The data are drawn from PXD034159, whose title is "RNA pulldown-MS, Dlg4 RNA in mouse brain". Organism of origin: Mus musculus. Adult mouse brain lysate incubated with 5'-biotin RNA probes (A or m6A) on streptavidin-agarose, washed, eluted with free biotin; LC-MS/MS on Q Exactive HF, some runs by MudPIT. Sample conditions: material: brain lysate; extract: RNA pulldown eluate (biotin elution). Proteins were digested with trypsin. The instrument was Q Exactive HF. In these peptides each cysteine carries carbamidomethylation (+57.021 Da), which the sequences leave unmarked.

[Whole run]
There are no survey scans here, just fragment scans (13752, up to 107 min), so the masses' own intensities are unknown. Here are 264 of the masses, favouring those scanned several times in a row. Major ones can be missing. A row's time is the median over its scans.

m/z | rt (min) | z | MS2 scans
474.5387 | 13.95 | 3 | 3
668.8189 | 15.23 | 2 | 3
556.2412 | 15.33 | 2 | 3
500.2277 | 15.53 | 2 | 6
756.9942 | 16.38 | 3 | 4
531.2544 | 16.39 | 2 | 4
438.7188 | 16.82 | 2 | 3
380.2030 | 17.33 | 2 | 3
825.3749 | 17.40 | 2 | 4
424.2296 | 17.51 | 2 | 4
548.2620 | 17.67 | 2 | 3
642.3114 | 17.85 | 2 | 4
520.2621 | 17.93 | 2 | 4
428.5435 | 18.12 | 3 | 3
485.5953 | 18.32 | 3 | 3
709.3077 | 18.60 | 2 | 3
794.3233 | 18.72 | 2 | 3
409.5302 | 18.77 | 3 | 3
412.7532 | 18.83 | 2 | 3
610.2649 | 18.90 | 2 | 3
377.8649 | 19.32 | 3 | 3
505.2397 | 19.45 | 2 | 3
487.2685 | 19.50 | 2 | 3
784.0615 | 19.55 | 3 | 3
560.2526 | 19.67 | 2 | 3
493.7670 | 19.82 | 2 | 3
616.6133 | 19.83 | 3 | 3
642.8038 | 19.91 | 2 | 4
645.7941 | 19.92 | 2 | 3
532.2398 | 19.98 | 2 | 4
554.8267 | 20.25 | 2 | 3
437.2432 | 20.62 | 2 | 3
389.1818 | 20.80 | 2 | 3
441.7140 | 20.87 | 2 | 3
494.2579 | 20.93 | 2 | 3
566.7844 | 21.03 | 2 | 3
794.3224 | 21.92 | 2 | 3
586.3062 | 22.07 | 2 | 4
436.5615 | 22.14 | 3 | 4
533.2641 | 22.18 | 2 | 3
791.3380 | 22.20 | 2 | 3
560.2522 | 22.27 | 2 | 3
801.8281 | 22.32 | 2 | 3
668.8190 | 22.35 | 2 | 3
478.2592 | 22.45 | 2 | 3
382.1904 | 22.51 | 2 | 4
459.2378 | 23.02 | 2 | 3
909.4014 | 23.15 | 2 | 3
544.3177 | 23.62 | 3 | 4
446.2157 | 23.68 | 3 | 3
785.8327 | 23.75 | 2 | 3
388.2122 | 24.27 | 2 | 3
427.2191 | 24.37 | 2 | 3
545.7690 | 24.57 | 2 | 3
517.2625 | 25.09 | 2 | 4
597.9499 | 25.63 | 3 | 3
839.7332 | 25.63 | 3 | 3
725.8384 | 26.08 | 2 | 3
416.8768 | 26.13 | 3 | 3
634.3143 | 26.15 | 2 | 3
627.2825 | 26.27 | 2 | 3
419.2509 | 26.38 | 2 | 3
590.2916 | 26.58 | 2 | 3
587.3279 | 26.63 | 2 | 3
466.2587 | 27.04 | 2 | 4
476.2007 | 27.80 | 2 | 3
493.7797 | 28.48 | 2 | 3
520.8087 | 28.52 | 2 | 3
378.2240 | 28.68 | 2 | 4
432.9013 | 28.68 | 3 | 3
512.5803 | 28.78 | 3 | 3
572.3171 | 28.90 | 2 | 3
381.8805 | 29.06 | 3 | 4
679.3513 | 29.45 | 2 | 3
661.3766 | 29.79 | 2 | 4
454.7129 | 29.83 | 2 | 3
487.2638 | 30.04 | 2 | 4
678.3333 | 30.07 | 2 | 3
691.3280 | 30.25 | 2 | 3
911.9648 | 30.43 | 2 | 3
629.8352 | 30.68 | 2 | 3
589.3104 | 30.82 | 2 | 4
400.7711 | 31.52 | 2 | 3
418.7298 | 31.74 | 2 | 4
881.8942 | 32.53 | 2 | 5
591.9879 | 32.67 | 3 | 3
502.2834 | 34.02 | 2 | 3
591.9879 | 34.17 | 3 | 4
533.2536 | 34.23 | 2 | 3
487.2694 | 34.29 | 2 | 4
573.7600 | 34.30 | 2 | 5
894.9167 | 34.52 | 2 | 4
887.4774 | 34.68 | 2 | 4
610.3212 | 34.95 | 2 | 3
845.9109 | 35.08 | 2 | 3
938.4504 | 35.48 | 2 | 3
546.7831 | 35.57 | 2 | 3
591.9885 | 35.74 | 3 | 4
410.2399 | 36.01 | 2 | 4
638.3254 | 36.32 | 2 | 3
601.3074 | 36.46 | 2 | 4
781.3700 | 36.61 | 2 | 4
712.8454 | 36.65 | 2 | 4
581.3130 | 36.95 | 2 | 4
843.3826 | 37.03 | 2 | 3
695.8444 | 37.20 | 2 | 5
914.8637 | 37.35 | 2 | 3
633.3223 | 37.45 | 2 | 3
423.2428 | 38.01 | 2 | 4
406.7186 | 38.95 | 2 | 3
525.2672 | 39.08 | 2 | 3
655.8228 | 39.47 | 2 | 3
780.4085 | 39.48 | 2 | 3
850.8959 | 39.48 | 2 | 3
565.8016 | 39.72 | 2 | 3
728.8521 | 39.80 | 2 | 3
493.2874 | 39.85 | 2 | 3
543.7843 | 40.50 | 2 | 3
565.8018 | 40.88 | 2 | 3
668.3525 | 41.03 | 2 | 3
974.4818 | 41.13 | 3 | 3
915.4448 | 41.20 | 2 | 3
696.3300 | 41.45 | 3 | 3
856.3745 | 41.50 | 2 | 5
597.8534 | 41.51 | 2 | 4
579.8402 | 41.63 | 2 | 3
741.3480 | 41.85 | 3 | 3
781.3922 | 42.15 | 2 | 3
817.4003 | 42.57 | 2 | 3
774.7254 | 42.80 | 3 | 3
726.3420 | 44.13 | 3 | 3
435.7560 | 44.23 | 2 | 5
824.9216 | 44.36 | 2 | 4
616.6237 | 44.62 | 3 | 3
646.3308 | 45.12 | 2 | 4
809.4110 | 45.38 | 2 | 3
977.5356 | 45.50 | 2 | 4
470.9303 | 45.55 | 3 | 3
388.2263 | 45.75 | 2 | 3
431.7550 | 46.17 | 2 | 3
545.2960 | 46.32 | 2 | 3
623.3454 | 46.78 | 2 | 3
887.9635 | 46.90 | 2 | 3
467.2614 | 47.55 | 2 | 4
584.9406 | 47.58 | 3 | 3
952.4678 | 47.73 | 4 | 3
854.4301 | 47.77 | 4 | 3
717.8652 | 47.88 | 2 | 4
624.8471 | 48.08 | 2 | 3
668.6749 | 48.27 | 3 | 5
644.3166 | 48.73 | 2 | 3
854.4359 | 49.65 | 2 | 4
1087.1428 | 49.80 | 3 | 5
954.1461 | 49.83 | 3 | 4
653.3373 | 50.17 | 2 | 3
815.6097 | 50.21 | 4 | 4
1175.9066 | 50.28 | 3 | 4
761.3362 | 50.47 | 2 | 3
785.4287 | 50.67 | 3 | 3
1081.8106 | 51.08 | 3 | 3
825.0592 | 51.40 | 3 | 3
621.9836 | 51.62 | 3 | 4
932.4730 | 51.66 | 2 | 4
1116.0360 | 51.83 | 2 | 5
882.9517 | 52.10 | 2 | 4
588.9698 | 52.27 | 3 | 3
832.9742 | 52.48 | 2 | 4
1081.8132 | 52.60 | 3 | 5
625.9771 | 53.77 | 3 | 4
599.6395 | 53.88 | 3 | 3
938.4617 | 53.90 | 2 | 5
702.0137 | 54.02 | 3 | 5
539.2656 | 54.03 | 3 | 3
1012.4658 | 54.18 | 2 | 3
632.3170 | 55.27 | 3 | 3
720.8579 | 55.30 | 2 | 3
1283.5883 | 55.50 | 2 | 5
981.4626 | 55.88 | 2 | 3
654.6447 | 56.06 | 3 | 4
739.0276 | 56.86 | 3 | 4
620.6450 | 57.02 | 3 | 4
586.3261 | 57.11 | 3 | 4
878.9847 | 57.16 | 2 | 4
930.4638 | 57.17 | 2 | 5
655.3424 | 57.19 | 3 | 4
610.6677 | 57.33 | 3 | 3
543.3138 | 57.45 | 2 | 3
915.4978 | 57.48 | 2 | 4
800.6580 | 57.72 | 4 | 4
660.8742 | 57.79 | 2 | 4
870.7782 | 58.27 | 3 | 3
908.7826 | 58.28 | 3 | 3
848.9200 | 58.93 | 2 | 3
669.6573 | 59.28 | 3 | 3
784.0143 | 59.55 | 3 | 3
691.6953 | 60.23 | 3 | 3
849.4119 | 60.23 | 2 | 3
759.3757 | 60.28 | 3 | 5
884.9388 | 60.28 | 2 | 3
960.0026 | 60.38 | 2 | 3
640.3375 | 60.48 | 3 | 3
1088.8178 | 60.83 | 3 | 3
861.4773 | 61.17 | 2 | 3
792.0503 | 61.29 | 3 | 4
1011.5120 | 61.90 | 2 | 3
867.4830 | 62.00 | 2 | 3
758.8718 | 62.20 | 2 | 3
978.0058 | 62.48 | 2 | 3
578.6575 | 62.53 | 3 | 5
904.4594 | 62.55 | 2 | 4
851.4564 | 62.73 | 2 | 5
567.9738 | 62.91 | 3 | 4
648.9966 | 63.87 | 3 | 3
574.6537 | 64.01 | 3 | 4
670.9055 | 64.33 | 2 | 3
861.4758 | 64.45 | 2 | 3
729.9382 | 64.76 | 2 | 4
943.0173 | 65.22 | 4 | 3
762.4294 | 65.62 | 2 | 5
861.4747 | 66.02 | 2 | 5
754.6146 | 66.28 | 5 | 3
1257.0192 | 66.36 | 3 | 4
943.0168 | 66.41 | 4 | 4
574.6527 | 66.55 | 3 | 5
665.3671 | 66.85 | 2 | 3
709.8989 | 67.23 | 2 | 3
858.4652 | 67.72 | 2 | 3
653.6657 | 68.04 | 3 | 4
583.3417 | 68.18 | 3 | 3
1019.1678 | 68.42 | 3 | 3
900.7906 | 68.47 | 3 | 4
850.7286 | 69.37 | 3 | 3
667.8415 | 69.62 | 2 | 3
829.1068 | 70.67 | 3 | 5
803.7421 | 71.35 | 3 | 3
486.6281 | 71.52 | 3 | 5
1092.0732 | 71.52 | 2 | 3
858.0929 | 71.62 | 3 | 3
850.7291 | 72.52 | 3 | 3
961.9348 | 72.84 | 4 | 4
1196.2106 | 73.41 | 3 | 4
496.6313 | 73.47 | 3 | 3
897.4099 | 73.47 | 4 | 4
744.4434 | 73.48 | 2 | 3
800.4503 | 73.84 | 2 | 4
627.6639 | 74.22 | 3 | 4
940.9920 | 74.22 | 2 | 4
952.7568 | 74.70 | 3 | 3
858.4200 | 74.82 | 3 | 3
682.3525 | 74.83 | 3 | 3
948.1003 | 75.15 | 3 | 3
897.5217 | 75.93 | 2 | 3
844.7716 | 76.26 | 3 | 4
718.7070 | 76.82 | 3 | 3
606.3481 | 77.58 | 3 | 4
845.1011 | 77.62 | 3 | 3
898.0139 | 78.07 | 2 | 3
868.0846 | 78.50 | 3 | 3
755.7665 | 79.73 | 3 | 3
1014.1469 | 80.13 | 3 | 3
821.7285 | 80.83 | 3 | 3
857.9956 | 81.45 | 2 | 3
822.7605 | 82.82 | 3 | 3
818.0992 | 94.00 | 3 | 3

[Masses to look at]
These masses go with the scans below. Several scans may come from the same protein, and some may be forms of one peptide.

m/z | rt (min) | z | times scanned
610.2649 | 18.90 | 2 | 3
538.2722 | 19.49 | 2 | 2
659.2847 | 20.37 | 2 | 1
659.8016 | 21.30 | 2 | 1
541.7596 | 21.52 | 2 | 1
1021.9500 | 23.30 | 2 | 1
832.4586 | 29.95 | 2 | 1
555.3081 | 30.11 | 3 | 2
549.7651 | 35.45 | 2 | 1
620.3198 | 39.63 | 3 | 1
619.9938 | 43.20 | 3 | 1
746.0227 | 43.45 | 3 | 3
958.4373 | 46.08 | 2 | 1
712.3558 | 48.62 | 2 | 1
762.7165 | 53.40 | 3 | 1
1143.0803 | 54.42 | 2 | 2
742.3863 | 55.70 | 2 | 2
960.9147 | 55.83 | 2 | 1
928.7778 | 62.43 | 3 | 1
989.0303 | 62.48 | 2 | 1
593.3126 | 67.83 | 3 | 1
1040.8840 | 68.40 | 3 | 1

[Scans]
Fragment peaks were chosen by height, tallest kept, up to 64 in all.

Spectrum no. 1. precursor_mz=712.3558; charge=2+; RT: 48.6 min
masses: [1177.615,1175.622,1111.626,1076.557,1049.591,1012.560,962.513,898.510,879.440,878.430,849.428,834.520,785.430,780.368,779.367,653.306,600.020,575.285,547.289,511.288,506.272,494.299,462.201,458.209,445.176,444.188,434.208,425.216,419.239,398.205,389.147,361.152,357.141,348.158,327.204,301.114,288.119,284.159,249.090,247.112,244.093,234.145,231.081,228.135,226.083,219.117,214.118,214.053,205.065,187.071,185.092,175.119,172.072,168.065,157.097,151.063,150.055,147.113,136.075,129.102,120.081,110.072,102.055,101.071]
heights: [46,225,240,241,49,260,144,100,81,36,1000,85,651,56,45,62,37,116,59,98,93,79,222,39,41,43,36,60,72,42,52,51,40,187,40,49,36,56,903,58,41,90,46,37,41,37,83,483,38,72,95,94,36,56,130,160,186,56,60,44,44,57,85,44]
Plausible peptides:
1. TM(ox)VNLPVM(ox)SPFR (very strong)
Ions assigned: [(120.081, "immonium F"), (175.119, "y(1)"), (185.092, "b(2)-CH4SO"), (214.118, "int. VN"), (219.117, "int. M(ox)V-CO"), (228.135, "int. NL"), (231.081, "b(2)-H2O"), (247.112, "int. M(ox)V"), (249.090, "b(2)"), (284.159, "b(3)-CH4SO"), (327.204, "int. VNL"), (348.158, "b(3)"), (361.152, "int. M(ox)VN"), (398.205, "b(4)-CH4SO"), (419.239, "y(3)"), (425.216, "y(7)^2"), (434.208, "a(4)"), (444.188, "b(4)-H2O"), (445.176, "b(4)-NH3"), (462.201, "b(4)"), (506.272, "y(4)"), (511.288, "b(5)-CH4SO"), (547.289, "a(5)"), (575.285, "b(5)"), (653.306, "y(5)"), (785.430, "y(7)-CH4SO"), (849.428, "y(7)"), (898.510, "y(8)-CH4SO"), (962.513, "y(8)"), (1012.560, "y(9)-CH4SO"), (1076.557, "y(9)"), (1111.626, "y(10)-CH4SO"), (1175.622, "y(10)")]

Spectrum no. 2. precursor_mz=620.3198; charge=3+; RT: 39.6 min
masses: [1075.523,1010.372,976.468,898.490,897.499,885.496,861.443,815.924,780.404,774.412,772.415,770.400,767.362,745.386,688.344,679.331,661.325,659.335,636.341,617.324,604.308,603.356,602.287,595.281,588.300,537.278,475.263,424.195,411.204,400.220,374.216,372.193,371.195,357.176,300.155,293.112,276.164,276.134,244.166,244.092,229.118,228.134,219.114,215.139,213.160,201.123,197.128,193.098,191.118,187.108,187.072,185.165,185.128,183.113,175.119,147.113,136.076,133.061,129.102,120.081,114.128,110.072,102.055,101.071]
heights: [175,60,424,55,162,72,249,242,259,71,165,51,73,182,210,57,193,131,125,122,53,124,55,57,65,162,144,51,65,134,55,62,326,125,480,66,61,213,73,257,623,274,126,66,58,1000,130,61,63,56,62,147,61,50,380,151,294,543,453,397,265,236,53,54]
Plausible peptides:
1. DLAALGDKVN(deam)SLGETAQR (very strong)
Ions assigned: [(101.071, "immonium Q"), (102.055, "immonium E"), (175.119, "y(1)"), (185.128, "int. LA"), (187.072, "int. GE"), (201.123, "a(2)"), (229.118, "b(2)"), (300.155, "b(3)"), (357.176, "int. ALGD"), (371.195, "b(4)"), (374.216, "y(3)"), (400.220, "int. GDKV"), (475.263, "y(4)"), (604.308, "y(5)"), (661.325, "y(6)"), (679.331, "y(13)-H2O^2"), (688.344, "y(13)^2"), (774.412, "y(7)"), (780.404, "y(15)^2"), (815.924, "y(16)^2"), (861.443, "y(8)"), (976.468, "y(9)")]

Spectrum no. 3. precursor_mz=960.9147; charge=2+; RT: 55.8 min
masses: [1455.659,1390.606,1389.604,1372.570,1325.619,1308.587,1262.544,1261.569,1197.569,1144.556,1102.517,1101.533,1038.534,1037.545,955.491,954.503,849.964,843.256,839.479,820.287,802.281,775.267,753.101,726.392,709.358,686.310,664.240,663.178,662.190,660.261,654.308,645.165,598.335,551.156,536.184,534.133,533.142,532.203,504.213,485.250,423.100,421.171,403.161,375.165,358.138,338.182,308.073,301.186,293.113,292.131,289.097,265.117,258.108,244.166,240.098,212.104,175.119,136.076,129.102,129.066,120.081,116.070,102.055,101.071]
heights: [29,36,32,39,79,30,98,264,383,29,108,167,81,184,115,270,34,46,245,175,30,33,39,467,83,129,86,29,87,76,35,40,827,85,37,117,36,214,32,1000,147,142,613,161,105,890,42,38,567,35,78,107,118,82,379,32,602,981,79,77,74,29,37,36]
Plausible peptides:
1. (pyro)-QQYEQCM(ox)DLQLFYR (very strong)
Ions assigned: [(101.071, "immonium Q"), (102.055, "immonium E"), (120.081, "immonium F"), (136.076, "immonium Y"), (175.119, "y(1)"), (212.104, "a(2)"), (240.098, "b(2)"), (258.108, "int. EQ"), (265.117, "int. YE-CO"), (289.097, "int. QC"), (292.131, "int. QY"), (293.113, "int. YE"), (308.073, "int. CM(ox)"), (338.182, "y(2)"), (375.165, "a(3)"), (403.161, "b(3)"), (421.171, "int. QYE"), (423.100, "int. CM(ox)D"), (485.250, "y(3)"), (504.213, "int. M(ox)DLQ"), (532.203, "b(4)"), (536.184, "int. CM(ox)DL"), (551.156, "int. QCM(ox)D"), (598.335, "y(4)"), (660.261, "b(5)"), (686.310, "y(10)-H2O^2"), (726.392, "y(5)"), (802.281, "b(6)-H2O"), (820.287, "b(6)"), (839.479, "y(6)"), (954.503, "y(7)"), (1037.545, "y(8)-CH4SO"), (1101.533, "y(8)"), (1197.569, "y(9)-CH4SO"), (1261.569, "y(9)")]

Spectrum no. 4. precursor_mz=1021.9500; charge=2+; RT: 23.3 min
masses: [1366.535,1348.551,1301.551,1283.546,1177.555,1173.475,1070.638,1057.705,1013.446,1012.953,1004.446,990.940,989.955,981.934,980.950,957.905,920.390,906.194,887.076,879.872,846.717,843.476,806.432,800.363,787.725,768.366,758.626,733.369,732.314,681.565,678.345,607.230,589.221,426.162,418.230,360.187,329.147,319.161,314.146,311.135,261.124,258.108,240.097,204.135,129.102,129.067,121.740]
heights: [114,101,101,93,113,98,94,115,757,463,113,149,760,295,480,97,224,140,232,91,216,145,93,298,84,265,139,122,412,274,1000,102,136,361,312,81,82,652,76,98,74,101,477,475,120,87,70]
Plausible peptides:
1. EQADYCVSHM(ox)KPYVDGK (very strong)
Ions assigned: [(129.102, "y(1)-H2O"), (204.135, "y(2)"), (240.097, "b(2)-H2O"), (258.108, "b(2)"), (261.124, "int. PY"), (311.135, "b(3)-H2O"), (319.161, "y(3)"), (329.147, "b(3)"), (418.230, "y(4)"), (426.162, "b(4)-H2O"), (589.221, "b(5)-H2O"), (607.230, "b(5)"), (678.345, "y(6)"), (768.366, "y(13)-CH4SO^2"), (800.363, "y(13)^2"), (806.432, "y(7)"), (920.390, "b(15)^2"), (989.955, "precursor-CH4SO^2"), (1012.953, "precursor-H2O^2"), (1013.446, "precursor-NH3^2"), (1177.555, "y(10)"), (1301.551, "b(11)-CH4SO"), (1348.551, "b(11)-NH3")]

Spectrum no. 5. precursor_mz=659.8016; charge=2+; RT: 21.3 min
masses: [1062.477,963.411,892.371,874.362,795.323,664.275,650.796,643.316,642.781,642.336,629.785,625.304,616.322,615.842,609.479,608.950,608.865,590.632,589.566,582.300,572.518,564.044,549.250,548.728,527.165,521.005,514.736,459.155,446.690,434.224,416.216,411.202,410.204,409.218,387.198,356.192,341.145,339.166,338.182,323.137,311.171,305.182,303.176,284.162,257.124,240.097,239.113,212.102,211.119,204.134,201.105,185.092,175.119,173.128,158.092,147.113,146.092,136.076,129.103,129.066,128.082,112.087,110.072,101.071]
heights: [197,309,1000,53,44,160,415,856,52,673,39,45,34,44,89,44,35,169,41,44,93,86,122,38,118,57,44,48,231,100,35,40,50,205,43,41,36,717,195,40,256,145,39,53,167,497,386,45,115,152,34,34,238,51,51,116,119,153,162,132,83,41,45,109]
Plausible peptides:
1. QQVAPMDDETGK (very strong)
Ions assigned: [(101.071, "a(1)"), (129.103, "y(1)-H2O"), (147.113, "y(1)"), (204.134, "y(2)"), (239.113, "b(2)-H2O"), (240.097, "b(2)-NH3"), (257.124, "b(2)"), (305.182, "y(3)"), (338.182, "b(3)-H2O"), (339.166, "b(3)-NH3"), (356.192, "b(3)"), (409.218, "b(4)-H2O"), (410.204, "b(4)-NH3"), (416.216, "y(4)-H2O"), (434.224, "y(4)"), (446.690, "y(8)^2"), (459.155, "int. PMDD"), (549.250, "y(5)"), (650.796, "precursor-H2O^2"), (664.275, "y(6)"), (795.323, "y(7)"), (874.362, "y(8)-H2O"), (892.371, "y(8)"), (963.411, "y(9)"), (1062.477, "y(10)")]

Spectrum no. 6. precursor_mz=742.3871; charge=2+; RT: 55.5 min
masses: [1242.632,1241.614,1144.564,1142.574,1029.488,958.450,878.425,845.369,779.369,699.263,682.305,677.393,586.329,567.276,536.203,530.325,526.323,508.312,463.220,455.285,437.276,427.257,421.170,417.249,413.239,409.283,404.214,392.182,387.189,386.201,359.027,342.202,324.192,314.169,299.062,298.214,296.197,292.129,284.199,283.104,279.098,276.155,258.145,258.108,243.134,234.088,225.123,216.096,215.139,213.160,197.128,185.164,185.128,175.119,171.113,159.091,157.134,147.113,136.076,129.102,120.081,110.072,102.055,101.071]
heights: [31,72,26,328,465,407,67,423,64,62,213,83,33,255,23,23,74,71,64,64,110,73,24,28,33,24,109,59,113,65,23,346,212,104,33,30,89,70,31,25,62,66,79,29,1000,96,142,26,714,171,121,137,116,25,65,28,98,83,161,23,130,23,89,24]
Plausible peptides:
1. ELVLALYDYQEK (very strong)
Ions assigned: [(101.071, "immonium Q"), (102.055, "a(1)"), (129.102, "y(1)-H2O"), (136.076, "immonium Y"), (147.113, "y(1)"), (157.134, "int. LA-CO"), (185.128, "int. LA"), (185.164, "int. LV-CO"), (213.160, "int. LV"), (215.139, "a(2)"), (225.123, "b(2)-H2O"), (243.134, "b(2)"), (258.108, "int. QE"), (258.145, "y(2)-H2O"), (276.155, "y(2)"), (279.098, "int. YD"), (284.199, "int. VLA"), (292.129, "int. YQ"), (298.214, "int. LAL"), (324.192, "b(3)-H2O"), (342.202, "b(3)"), (386.201, "y(3)-H2O"), (387.189, "y(3)-NH3"), (392.182, "int. LYD"), (404.214, "y(3)"), (421.170, "int. YQE"), (437.276, "b(4)-H2O"), (455.285, "b(4)"), (463.220, "int. ALYD"), (508.312, "b(5)-H2O"), (526.323, "b(5)"), (567.276, "y(4)"), (682.305, "y(5)"), (845.369, "y(6)"), (958.450, "y(7)"), (1029.488, "y(8)"), (1142.574, "y(9)")]

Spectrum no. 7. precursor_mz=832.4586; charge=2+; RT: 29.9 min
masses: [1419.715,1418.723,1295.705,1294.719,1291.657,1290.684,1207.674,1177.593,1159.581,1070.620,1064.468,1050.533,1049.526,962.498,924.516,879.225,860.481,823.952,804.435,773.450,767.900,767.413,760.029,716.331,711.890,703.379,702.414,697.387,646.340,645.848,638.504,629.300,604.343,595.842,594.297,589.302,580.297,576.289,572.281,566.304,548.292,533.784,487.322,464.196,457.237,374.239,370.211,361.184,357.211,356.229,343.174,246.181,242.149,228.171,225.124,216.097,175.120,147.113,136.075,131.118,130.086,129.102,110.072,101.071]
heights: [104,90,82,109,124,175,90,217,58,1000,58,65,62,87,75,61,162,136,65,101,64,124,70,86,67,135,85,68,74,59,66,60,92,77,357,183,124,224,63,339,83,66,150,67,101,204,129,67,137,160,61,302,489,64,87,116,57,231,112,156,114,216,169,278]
Plausible peptides:
1. LQQSHPLSASQIQVK (very strong)
Ions assigned: [(101.071, "immonium Q"), (110.072, "immonium H"), (129.102, "y(1)-H2O"), (130.086, "y(1)-NH3"), (147.113, "y(1)"), (216.097, "int. QS"), (225.124, "b(2)-NH3"), (228.171, "y(2)-H2O"), (242.149, "b(2)"), (246.181, "y(2)"), (356.229, "y(3)-H2O"), (357.211, "y(3)-NH3"), (370.211, "b(3)"), (374.239, "y(3)"), (457.237, "b(4)"), (487.322, "y(4)"), (566.304, "a(5)"), (576.289, "b(5)-H2O"), (580.297, "b(11)-H2O^2"), (589.302, "b(11)^2"), (594.297, "b(5)"), (604.343, "y(11)^2"), (645.848, "b(12)^2"), (702.414, "y(6)"), (703.379, "y(13)-NH3^2"), (711.890, "y(13)^2"), (773.450, "y(7)"), (804.435, "b(7)"), (823.952, "precursor-NH3^2"), (860.481, "y(8)"), (962.498, "b(9)"), (1049.526, "b(10)"), (1050.533, "b(10) isotope"), (1070.620, "y(10)"), (1159.581, "b(11)-H2O"), (1177.593, "b(11)"), (1207.674, "y(11)"), (1290.684, "b(12)"), (1294.719, "y(12)"), (1418.723, "b(13)"), (1419.715, "b(13) isotope")]

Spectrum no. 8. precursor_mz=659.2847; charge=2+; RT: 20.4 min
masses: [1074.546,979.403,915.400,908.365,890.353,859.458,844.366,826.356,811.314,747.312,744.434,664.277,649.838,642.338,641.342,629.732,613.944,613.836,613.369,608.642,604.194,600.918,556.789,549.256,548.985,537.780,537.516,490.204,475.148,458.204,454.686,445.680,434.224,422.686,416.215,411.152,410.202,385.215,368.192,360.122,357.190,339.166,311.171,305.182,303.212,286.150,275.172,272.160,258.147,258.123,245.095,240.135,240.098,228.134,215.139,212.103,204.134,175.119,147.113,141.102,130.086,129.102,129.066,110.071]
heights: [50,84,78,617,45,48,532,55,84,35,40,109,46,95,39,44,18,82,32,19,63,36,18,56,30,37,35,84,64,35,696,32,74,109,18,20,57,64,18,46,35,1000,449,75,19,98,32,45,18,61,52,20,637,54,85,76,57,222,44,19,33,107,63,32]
Against scan 5, this peptide measures about 1.03 Da lighter. Recurring here: that scan's y(1), y(2), y(3), y(4), y(5) and y(6).
Plausible peptides:
1. (pyro)-QQVAPM(ox)DDETGK (very strong)
Ions assigned: [(129.102, "y(1)-H2O"), (130.086, "y(1)-NH3"), (147.113, "y(1)"), (204.134, "y(2)"), (212.103, "a(2)"), (228.134, "int. QV"), (240.098, "b(2)"), (245.095, "int. PM(ox)"), (305.182, "y(3)"), (311.171, "a(3)"), (339.166, "b(3)"), (360.122, "int. PM(ox)D"), (410.202, "b(4)"), (416.215, "y(4)-H2O"), (422.686, "y(8)-CH4SO^2"), (434.224, "y(4)"), (445.680, "y(8)-H2O^2"), (454.686, "y(8)^2"), (458.204, "y(9)-CH4SO^2"), (475.148, "int. PM(ox)DD"), (490.204, "y(9)^2"), (549.256, "y(5)"), (604.194, "int. PM(ox)DDE"), (664.277, "y(6)"), (747.312, "y(7)-CH4SO"), (811.314, "y(7)"), (844.366, "y(8)-CH4SO"), (890.353, "y(8)-H2O"), (908.365, "y(8)"), (915.400, "y(9)-CH4SO"), (979.403, "y(9)")]

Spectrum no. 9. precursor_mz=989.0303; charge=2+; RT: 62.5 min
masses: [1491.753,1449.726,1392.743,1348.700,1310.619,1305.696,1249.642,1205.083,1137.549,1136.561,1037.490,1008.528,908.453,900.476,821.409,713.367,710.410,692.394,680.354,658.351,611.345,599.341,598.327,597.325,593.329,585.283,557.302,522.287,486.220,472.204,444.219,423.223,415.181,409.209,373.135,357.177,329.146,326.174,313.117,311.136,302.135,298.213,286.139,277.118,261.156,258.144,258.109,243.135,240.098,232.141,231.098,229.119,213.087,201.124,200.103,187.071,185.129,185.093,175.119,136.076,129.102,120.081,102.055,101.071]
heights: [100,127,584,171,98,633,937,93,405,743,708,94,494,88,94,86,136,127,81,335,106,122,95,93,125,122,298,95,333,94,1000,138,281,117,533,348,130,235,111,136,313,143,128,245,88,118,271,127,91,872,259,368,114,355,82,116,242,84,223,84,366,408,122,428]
Plausible peptides:
1. LALETTVLVESYTLPDGR (very strong)
Ions assigned: [(102.055, "immonium E"), (136.076, "immonium Y"), (175.119, "y(1)"), (185.093, "int. PD-CO"), (185.129, "b(2)"), (201.124, "int. TV"), (213.087, "int. PD"), (231.098, "int. ET"), (232.141, "y(2)"), (243.135, "int. LE"), (298.213, "b(3)"), (326.174, "int. LPD"), (444.219, "y(4)"), (557.302, "y(5)"), (611.345, "b(6)-H2O"), (658.351, "y(6)"), (710.410, "b(7)-H2O"), (821.409, "y(7)"), (908.453, "y(8)"), (1037.490, "y(9)"), (1136.561, "y(10)"), (1249.642, "y(11)"), (1348.700, "y(12)")]
Likely interfering peptide: LDADAVSPTVSQLSAVFEK, charge 2, m/z 989.01; its peaks: b(2) 229.119, b(4) 415.181, y(3) 423.223, b(5) 486.220, y(5) 593.329, y(12) 1305.696, y(13) 1392.743

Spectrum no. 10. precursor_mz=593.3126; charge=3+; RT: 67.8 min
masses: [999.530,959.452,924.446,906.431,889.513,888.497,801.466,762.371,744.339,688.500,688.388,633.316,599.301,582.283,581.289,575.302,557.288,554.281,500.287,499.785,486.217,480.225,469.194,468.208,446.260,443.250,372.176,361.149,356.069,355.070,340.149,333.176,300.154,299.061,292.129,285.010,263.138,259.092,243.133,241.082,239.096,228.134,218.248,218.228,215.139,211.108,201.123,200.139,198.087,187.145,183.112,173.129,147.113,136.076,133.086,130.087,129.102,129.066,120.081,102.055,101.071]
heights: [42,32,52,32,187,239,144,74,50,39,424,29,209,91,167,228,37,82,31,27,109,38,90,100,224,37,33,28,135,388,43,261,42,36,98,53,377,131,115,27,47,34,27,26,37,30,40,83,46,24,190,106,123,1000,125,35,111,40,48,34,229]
Plausible peptides:
1. QVEELYQSLLELGEK (very strong)
Ions assigned: [(101.071, "a(1)"), (102.055, "immonium E"), (129.102, "y(1)-H2O"), (130.087, "y(1)-NH3"), (136.076, "immonium Y"), (147.113, "y(1)"), (173.129, "int. SL-CO"), (183.112, "int. SL-H2O"), (200.139, "a(2)"), (201.123, "int. SL"), (211.108, "b(2)-NH3"), (215.139, "int. EL-CO"), (228.134, "b(2)"), (241.082, "int. EE-H2O"), (243.133, "int. EL"), (259.092, "int. EE"), (292.129, "int. YQ"), (300.154, "int. ELG"), (333.176, "y(3)"), (340.149, "b(3)-NH3"), (372.176, "int. EEL"), (443.250, "int. SLLE"), (446.260, "y(4)"), (468.208, "b(4)-H2O"), (469.194, "b(4)-NH3"), (486.217, "b(4)"), (499.785, "y(9)-H2O^2"), (500.287, "y(9)-H2O^2 isotope"), (557.288, "y(5)-H2O"), (575.302, "y(5)"), (581.289, "b(5)-H2O"), (582.283, "b(5)-NH3"), (599.301, "b(5)"), (688.388, "y(6)"), (762.371, "b(6)"), (801.466, "y(7)"), (888.497, "y(8)"), (959.452, "b(8)-H2O"), (999.530, "y(9)-NH3")]

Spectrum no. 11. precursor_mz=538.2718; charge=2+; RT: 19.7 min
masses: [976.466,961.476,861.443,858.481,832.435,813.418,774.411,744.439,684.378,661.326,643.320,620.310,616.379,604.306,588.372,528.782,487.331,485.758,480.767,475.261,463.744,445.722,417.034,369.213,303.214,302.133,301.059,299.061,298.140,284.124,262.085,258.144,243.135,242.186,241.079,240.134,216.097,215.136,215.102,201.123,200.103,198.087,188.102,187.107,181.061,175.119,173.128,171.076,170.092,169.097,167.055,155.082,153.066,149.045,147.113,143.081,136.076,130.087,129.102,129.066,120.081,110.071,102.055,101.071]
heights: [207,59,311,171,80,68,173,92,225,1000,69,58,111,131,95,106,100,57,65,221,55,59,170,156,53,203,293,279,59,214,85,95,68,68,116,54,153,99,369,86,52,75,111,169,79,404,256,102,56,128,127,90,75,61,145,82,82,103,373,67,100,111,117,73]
Against scan 2, the neutral mass is about 783.41 Da lighter. Shared peaks include that scan's y(1), y(4), y(5), y(6), y(7), y(8) and y(9).
Plausible peptides:
1. VN(deam)SLGETAQR (very strong)
Ions assigned: [(101.071, "immonium Q"), (102.055, "immonium E"), (175.119, "y(1)"), (187.107, "a(2)"), (215.102, "b(2)"), (240.134, "int. SLG-H2O"), (258.144, "int. SLG"), (284.124, "b(3)-H2O"), (302.133, "b(3)"), (475.261, "y(4)"), (604.306, "y(5)"), (643.320, "y(6)-H2O"), (661.326, "y(6)"), (774.411, "y(7)"), (861.443, "y(8)"), (976.466, "y(9)")]

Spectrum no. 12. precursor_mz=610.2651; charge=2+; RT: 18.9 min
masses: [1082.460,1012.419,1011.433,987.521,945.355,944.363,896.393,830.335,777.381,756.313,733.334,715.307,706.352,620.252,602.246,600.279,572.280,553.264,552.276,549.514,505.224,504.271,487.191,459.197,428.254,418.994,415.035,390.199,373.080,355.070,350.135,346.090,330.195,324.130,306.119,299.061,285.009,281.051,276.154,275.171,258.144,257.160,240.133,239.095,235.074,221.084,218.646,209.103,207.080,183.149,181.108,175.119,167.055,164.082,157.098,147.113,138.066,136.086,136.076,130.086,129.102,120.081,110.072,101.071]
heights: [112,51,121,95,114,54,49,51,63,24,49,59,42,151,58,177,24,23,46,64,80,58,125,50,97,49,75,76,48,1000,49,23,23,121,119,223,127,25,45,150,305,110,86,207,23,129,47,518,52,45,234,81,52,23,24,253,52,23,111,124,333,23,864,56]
Plausible peptides: no reliable match

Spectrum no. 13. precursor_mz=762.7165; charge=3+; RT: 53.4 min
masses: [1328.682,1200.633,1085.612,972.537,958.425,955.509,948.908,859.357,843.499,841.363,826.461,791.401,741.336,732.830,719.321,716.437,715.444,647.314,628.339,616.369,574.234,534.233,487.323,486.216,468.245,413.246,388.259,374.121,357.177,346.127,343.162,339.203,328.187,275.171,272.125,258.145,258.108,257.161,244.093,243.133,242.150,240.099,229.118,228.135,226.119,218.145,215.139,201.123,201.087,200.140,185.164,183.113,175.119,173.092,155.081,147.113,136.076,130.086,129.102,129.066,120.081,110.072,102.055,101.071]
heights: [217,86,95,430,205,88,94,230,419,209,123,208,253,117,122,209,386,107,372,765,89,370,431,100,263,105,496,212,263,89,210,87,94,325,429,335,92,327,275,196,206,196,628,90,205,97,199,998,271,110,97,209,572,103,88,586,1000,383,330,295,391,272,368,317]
Plausible peptides:
1. EAALTN(deam)EEVGADLEQVEVLQK (strong)
Ions assigned: [(101.071, "immonium Q"), (102.055, "a(1)"), (129.066, "int. GA"), (129.102, "y(1)-H2O"), (130.086, "y(1)-NH3"), (147.113, "y(1)"), (173.092, "a(2)"), (200.140, "int. QV-CO"), (201.087, "b(2)"), (201.123, "int. EV-CO"), (215.139, "int. LT"), (228.135, "int. QV"), (229.118, "int. EV"), (240.099, "int. EQ-H2O"), (242.150, "int. LQ"), (243.133, "int. LE"), (244.093, "int. GAD"), (257.161, "y(2)-H2O"), (258.108, "int. EQ"), (258.145, "y(2)-NH3"), (272.125, "b(3)"), (275.171, "y(2)"), (328.187, "int. VEV"), (343.162, "int. VGAD"), (346.127, "int. TN(deam)E"), (357.177, "int. EQV"), (374.121, "int. N(deam)EE"), (388.259, "y(3)"), (413.246, "y(7)-H2O^2"), (468.245, "b(5)-H2O"), (486.216, "int. DLEQ"), (487.323, "y(4)"), (616.369, "y(5)"), (715.444, "y(6)"), (826.461, "y(7)-NH3"), (841.363, "b(8)-H2O"), (843.499, "y(7)"), (859.357, "b(8)"), (955.509, "y(8)-NH3"), (958.425, "b(9)"), (972.537, "y(8)"), (1085.612, "y(9)"), (1200.633, "y(10)"), (1328.682, "y(12)")]

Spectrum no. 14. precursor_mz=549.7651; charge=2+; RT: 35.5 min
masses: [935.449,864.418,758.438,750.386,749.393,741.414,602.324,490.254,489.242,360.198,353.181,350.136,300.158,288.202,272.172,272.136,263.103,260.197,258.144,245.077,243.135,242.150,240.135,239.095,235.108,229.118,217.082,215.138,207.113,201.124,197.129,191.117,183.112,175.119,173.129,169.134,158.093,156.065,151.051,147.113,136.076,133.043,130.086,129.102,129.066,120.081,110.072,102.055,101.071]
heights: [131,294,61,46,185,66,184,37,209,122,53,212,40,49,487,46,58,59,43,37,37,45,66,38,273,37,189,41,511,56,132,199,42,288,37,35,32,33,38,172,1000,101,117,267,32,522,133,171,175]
Plausible peptides:
1. YADFIEANR (very strong)
Ions assigned: [(102.055, "immonium E"), (120.081, "immonium F"), (136.076, "immonium Y"), (158.093, "y(1)-NH3"), (175.119, "y(1)"), (207.113, "a(2)"), (215.138, "int. IE-CO"), (235.108, "b(2)"), (243.135, "int. IE"), (263.103, "int. DF"), (272.136, "y(2)-NH3"), (350.136, "b(3)"), (360.198, "y(3)"), (489.242, "y(4)"), (602.324, "y(5)"), (749.393, "y(6)"), (864.418, "y(7)"), (935.449, "y(8)")]

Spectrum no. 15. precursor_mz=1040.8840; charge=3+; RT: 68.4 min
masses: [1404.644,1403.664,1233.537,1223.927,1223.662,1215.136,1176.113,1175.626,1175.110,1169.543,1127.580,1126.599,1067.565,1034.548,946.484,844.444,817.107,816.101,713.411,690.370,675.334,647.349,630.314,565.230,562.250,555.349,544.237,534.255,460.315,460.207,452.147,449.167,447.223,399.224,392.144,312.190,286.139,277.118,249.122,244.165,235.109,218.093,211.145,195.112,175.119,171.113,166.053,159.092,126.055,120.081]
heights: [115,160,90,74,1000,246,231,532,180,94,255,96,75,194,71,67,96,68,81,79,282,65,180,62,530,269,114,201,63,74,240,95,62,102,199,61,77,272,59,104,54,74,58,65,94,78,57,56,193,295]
Plausible peptides:
1. GLDFEIPPPSPPLNLHELSGPAEGTPLTPK (strong)
Ions assigned: [(120.081, "immonium F"), (171.113, "b(2)"), (195.112, "int. PP"), (211.145, "int. IP"), (244.165, "y(2)"), (249.122, "int. FE-CO"), (277.118, "int. FE"), (286.139, "b(3)"), (312.190, "int. TPL"), (392.144, "int. DFE"), (534.255, "a(5)"), (544.237, "b(5)-H2O"), (555.349, "y(5)"), (562.250, "b(5)"), (675.334, "b(6)"), (713.411, "y(7)"), (1034.548, "y(20)^2"), (1067.565, "y(11)"), (1126.599, "y(22)^2"), (1175.110, "y(23)^2"), (1215.136, "y(24)-NH3^2"), (1223.662, "y(24)^2")]

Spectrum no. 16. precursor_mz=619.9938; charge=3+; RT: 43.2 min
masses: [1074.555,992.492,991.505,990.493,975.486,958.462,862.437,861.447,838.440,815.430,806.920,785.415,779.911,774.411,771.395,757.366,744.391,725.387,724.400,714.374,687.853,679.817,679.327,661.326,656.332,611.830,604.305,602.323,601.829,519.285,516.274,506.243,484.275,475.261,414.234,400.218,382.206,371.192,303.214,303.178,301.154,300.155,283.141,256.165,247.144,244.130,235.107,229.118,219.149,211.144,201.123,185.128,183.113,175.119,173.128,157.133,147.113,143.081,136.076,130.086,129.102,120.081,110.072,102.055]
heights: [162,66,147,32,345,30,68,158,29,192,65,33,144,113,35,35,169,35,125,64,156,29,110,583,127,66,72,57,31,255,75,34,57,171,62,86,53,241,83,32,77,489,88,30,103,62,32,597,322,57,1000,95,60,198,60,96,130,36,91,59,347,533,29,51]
Relative to scan 2, the neutral mass is about 0.98 Da lighter. Shared peaks include scan 2's b(3), b(4), y(1), y(4), y(5), y(6), y(7) and y(8). Shifted by that mass, divided by the ion's charge: that scan's y(9) to 975.486, y(13)^2 to 687.853, y(15)^2 to 779.911, y(16)^2 to 815.430.
Plausible peptides:
1. DLAALGDKVNSLGETAQR (very strong)
Ions assigned: [(102.055, "immonium E"), (143.081, "int. AA"), (157.133, "int. LA-CO"), (175.119, "y(1)"), (185.128, "int. LA"), (201.123, "a(2)"), (229.118, "b(2)"), (244.130, "int. DK"), (256.165, "int. LAA"), (300.155, "b(3)"), (303.178, "y(2)"), (371.192, "b(4)"), (400.218, "int. GDKV"), (414.234, "int. LGDK"), (475.261, "y(4)"), (484.275, "b(5)"), (601.829, "y(11)^2"), (604.305, "y(5)"), (661.326, "y(6)"), (687.853, "y(13)^2"), (744.391, "y(14)^2"), (771.395, "y(15)-NH3^2"), (774.411, "y(7)"), (779.911, "y(15)^2"), (806.920, "y(16)-NH3^2"), (815.430, "y(16)^2"), (861.447, "y(8)"), (958.462, "y(9)-NH3"), (975.486, "y(9)"), (1074.555, "y(10)")]

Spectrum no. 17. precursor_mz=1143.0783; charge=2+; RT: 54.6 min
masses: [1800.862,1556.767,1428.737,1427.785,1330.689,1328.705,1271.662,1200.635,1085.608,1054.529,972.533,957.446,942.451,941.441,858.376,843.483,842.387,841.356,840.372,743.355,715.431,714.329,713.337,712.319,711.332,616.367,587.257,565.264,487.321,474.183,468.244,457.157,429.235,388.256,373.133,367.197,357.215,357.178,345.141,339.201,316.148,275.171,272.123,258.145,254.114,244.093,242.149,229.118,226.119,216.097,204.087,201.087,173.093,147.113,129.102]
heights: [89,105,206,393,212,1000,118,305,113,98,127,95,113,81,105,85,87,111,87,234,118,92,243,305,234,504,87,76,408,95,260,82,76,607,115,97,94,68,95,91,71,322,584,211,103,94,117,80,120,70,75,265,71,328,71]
Relative to scan 13, the neutral mass is about 0.99 Da lighter. The peaks in common include that scan's y(4), y(5), y(6), y(7), y(8), y(9), y(10) and y(12). Moved by the same mass: that scan's b(8) to 858.376, b(9) to 957.446.
Plausible peptides:
1. EAALTNEEVGADLEQVEVLQK (very strong)
Ions assigned: [(129.102, "y(1)-H2O"), (147.113, "y(1)"), (173.093, "a(2)"), (201.087, "b(2)"), (216.097, "int. TN"), (229.118, "int. EV"), (242.149, "int. LQ"), (244.093, "int. NE"), (254.114, "b(3)-H2O"), (258.145, "y(2)-NH3"), (272.123, "b(3)"), (275.171, "y(2)"), (345.141, "int. TNE"), (357.178, "int. EQV"), (357.215, "int. AALT"), (367.197, "b(4)-H2O"), (373.133, "int. NEE"), (388.256, "y(3)"), (468.244, "b(5)-H2O"), (474.183, "int. TNEE"), (487.321, "y(4)"), (616.367, "y(5)"), (711.332, "b(7)-H2O"), (712.319, "b(7)-NH3"), (715.431, "y(6)"), (840.372, "b(8)-H2O"), (841.356, "b(8)-NH3"), (843.483, "y(7)"), (858.376, "b(8)"), (942.451, "y(17)-NH3^2"), (957.446, "b(9)"), (972.533, "y(8)"), (1085.608, "y(9)"), (1200.635, "y(10)"), (1271.662, "y(11)"), (1328.705, "y(12)"), (1427.785, "y(13)")]

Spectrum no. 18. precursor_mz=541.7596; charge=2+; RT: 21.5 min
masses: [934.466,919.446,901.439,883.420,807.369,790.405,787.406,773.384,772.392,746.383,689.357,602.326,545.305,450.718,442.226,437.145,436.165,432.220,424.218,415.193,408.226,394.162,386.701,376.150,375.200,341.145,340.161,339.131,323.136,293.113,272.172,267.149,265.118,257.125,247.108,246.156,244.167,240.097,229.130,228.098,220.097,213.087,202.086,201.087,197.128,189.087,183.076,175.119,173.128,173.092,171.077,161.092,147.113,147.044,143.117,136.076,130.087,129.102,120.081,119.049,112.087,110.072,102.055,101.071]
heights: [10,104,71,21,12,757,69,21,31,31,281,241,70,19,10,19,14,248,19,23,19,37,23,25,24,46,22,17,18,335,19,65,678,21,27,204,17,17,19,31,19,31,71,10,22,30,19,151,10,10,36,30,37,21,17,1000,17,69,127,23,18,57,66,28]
Plausible peptides:
1. YETSGIGEAR (very strong)
Ions assigned: [(102.055, "immonium E"), (112.087, "immonium R-NH3"), (136.076, "immonium Y"), (161.092, "int. TS-CO"), (171.077, "int. TS-H2O"), (173.092, "int. EA-CO"), (175.119, "y(1)"), (183.076, "int. EA-H2O"), (189.087, "int. TS"), (201.087, "int. EA"), (229.130, "y(2)-NH3"), (246.156, "y(2)"), (265.118, "a(2)"), (293.113, "b(2)"), (375.200, "y(3)"), (376.150, "b(3)-H2O"), (386.701, "y(8)-H2O^2"), (394.162, "b(3)"), (415.193, "y(4)-NH3"), (432.220, "y(4)"), (545.305, "y(5)"), (602.326, "y(6)"), (689.357, "y(7)"), (772.392, "y(8)-H2O"), (773.384, "y(8)-NH3"), (790.405, "y(8)"), (901.439, "y(9)-H2O"), (919.446, "y(9)")]

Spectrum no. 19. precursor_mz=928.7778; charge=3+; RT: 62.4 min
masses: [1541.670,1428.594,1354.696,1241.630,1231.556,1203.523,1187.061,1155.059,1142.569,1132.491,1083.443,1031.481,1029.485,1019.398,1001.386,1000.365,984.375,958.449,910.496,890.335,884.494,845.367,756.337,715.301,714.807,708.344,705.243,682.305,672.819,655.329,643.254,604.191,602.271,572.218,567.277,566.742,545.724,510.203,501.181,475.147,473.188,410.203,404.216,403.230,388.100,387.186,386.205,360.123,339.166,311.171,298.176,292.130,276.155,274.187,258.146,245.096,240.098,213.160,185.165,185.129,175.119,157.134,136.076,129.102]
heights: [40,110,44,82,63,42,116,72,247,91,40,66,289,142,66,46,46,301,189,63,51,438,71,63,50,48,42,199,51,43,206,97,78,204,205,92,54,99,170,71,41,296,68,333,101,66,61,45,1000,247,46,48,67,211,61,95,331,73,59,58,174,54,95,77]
Relative to scan 6, this peptide measures about 1300.55 Da heavier. Recurring here: scan 6's y(2), y(3), y(4), y(5), y(6), y(7), y(8) and y(9).
Plausible peptides:
1. Q(deam)QVAPMDDETGKELVLALYDYQEK (moderate)
Ions assigned: [(129.102, "y(1)-H2O"), (136.076, "immonium Y"), (157.134, "int. LA-CO"), (185.129, "int. LA"), (185.165, "int. LV-CO"), (213.160, "int. LV"), (240.098, "b(2)-H2O"), (258.146, "y(2)-H2O"), (276.155, "y(2)"), (292.130, "int. YQ"), (339.166, "b(3)-H2O"), (386.205, "y(3)-H2O"), (387.186, "y(3)-NH3"), (404.216, "y(3)"), (410.203, "b(4)-H2O"), (567.277, "y(4)"), (682.305, "y(5)"), (845.367, "y(6)"), (958.449, "y(7)"), (1029.485, "y(8)"), (1142.569, "y(9)"), (1241.630, "y(10)")]

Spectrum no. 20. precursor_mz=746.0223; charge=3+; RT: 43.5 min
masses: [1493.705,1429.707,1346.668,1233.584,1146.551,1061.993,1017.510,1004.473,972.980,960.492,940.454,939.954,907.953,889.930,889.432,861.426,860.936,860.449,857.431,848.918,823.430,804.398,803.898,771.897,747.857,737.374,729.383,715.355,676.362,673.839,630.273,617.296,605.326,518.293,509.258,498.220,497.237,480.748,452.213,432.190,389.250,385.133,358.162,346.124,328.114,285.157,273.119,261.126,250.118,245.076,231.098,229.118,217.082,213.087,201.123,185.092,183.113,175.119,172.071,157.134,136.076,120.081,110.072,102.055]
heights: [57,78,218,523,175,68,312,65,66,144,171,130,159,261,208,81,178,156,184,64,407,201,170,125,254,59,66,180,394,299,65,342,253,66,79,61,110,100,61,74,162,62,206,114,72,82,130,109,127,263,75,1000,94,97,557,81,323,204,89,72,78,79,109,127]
Plausible peptides:
1. LDETGNLM(ox)ISEGHFASETIR (very strong)
Ions assigned: [(102.055, "immonium E"), (110.072, "immonium H"), (120.081, "immonium F"), (172.071, "int. GN"), (175.119, "y(1)"), (201.123, "a(2)"), (213.087, "int. ET-H2O"), (217.082, "int. SE"), (229.118, "b(2)"), (231.098, "int. ET"), (245.076, "int. DE"), (261.126, "int. LM(ox)"), (273.119, "int. TGN"), (285.157, "int. GNL"), (328.114, "int. DET-H2O"), (346.124, "int. DET"), (358.162, "b(3)"), (389.250, "y(3)"), (432.190, "int. GNLM(ox)"), (480.748, "y(8)^2"), (498.220, "b(5)-H2O"), (509.258, "y(9)^2"), (518.293, "y(4)"), (605.326, "y(5)"), (617.296, "y(11)^2"), (630.273, "b(6)"), (673.839, "y(12)^2"), (676.362, "y(6)"), (771.897, "y(14)-CH4SO^2"), (803.898, "y(14)^2"), (804.398, "y(14)^2 isotope"), (823.430, "y(7)"), (857.431, "y(16)-CH4SO^2"), (889.432, "y(16)^2"), (889.930, "y(16)^2 isotope"), (907.953, "y(17)-CH4SO^2"), (939.954, "y(17)^2"), (940.454, "y(17)^2 isotope"), (960.492, "y(8)"), (1004.473, "y(18)^2"), (1017.510, "y(9)"), (1061.993, "y(19)^2"), (1146.551, "y(10)"), (1233.584, "y(11)"), (1346.668, "y(12)"), (1429.707, "y(13)-CH4SO"), (1493.705, "y(13)")]

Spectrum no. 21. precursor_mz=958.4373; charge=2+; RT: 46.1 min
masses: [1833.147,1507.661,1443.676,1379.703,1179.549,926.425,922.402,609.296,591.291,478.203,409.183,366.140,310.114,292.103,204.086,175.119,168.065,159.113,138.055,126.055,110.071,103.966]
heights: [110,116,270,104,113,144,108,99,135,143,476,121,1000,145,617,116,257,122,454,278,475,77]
Plausible peptides:
1. DGHVSLQEYM(ox)AFM(ox)ISR (strong)
Ions assigned: [(110.071, "immonium H"), (175.119, "y(1)"), (292.103, "b(3)-H2O"), (310.114, "b(3)"), (409.183, "b(4)"), (478.203, "b(5)-H2O"), (591.291, "b(6)-H2O"), (609.296, "b(6)")]

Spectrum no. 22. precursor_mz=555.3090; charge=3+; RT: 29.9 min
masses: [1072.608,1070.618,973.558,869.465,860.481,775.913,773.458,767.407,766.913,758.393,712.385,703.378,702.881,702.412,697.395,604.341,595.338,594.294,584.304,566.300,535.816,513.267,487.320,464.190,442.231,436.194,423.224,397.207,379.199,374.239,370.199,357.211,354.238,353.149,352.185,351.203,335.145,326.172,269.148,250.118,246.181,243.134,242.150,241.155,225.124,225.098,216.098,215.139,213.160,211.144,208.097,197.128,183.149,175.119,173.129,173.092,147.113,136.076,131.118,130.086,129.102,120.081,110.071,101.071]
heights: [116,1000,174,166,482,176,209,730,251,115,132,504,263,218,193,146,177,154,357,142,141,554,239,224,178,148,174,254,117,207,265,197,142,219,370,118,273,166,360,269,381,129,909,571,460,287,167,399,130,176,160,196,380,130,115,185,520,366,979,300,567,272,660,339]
The same neutral mass as scan 7, in a different charge state and at about the same time. Recurring here: that scan's y(2), y(3), y(4), y(6), y(7), y(8), y(10) and y(11)^2.
Plausible peptides:
1. LQQSHPLSASQIQVK (very strong)
Ions assigned: [(101.071, "immonium Q"), (110.071, "immonium H"), (129.102, "y(1)-H2O"), (130.086, "y(1)-NH3"), (147.113, "y(1)"), (183.149, "int. PL-CO"), (211.144, "int. PL"), (216.098, "int. QS"), (225.098, "int. SH"), (225.124, "b(2)-NH3"), (242.150, "b(2)"), (246.181, "y(2)"), (357.211, "y(3)-NH3"), (374.239, "y(3)"), (487.320, "y(4)"), (535.816, "y(10)^2"), (566.300, "a(5)"), (584.304, "int. PLSASQ"), (594.294, "b(5)"), (595.338, "y(11)-H2O^2"), (604.341, "y(11)^2"), (702.412, "y(6)"), (702.881, "y(13)-H2O^2"), (703.378, "y(13)-NH3^2"), (766.913, "y(14)-H2O^2"), (767.407, "y(14)-NH3^2"), (773.458, "y(7)"), (775.913, "y(14)^2"), (860.481, "y(8)"), (973.558, "y(9)"), (1070.618, "y(10)")]

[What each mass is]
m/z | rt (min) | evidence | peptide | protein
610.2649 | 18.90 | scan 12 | no label | -
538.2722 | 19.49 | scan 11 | VN(deam)SLGETAQR | Sptan1
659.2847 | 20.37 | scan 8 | (pyro)-QQVAPM(ox)DDETGK | Sptan1
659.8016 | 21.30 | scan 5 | QQVAPMDDETGK | Sptan1
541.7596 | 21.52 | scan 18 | YETSGIGEAR | Stxbp1
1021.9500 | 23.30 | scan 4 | EQADYCVSHM(ox)KPYVDGK | Sptan1
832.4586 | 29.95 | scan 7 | LQQSHPLSASQIQVK | Sptan1
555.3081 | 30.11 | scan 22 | LQQSHPLSASQIQVK | Sptan1
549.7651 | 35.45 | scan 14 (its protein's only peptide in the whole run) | YADFIEANR | Arhgap21 (rests on one peptide)
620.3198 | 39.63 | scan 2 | DLAALGDKVN(deam)SLGETAQR | Sptan1
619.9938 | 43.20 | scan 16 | DLAALGDKVNSLGETAQR | Sptan1
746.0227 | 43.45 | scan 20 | LDETGNLM(ox)ISEGHFASETIR | Sptan1
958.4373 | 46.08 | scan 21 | DGHVSLQEYM(ox)AFM(ox)ISR | Sptan1
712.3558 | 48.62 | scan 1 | TM(ox)VNLPVM(ox)SPFR | Itpka
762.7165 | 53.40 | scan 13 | EAALTN(deam)EEVGADLEQVEVLQK | Sptan1
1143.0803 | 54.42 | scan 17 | EAALTNEEVGADLEQVEVLQK | Sptan1
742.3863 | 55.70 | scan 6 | ELVLALYDYQEK | Sptan1
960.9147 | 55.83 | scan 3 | (pyro)-QQYEQCM(ox)DLQLFYR | Sptan1
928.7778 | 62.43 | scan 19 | Q(deam)QVAPMDDETGKELVLALYDYQEK (uncertain) | Sptan1, if the peptide is right
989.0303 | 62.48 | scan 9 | LALETTVLVESYTLPDGR | Actr2
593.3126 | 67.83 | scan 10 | QVEELYQSLLELGEK | Sptan1
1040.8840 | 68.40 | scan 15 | GLDFEIPPPSPPLNLHELSGPAEGTPLTPK | Srcin1

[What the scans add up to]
- Scans 2, 3, 4, 5, 6, 7, 8, 10, 11, 13, 16, 17, 20, 21 and 22: 11 peptides of Spectrin alpha chain, non-erythrocytic 1 (Sptan1, P16546). These scans cover residues 102-121, 321-335, 461-474, 958-981, 1068-1082, 1111-1131, 1281-1298, 2383-2398 and 2436-2452 of its 2472 residues. Scan 19 may belong here too.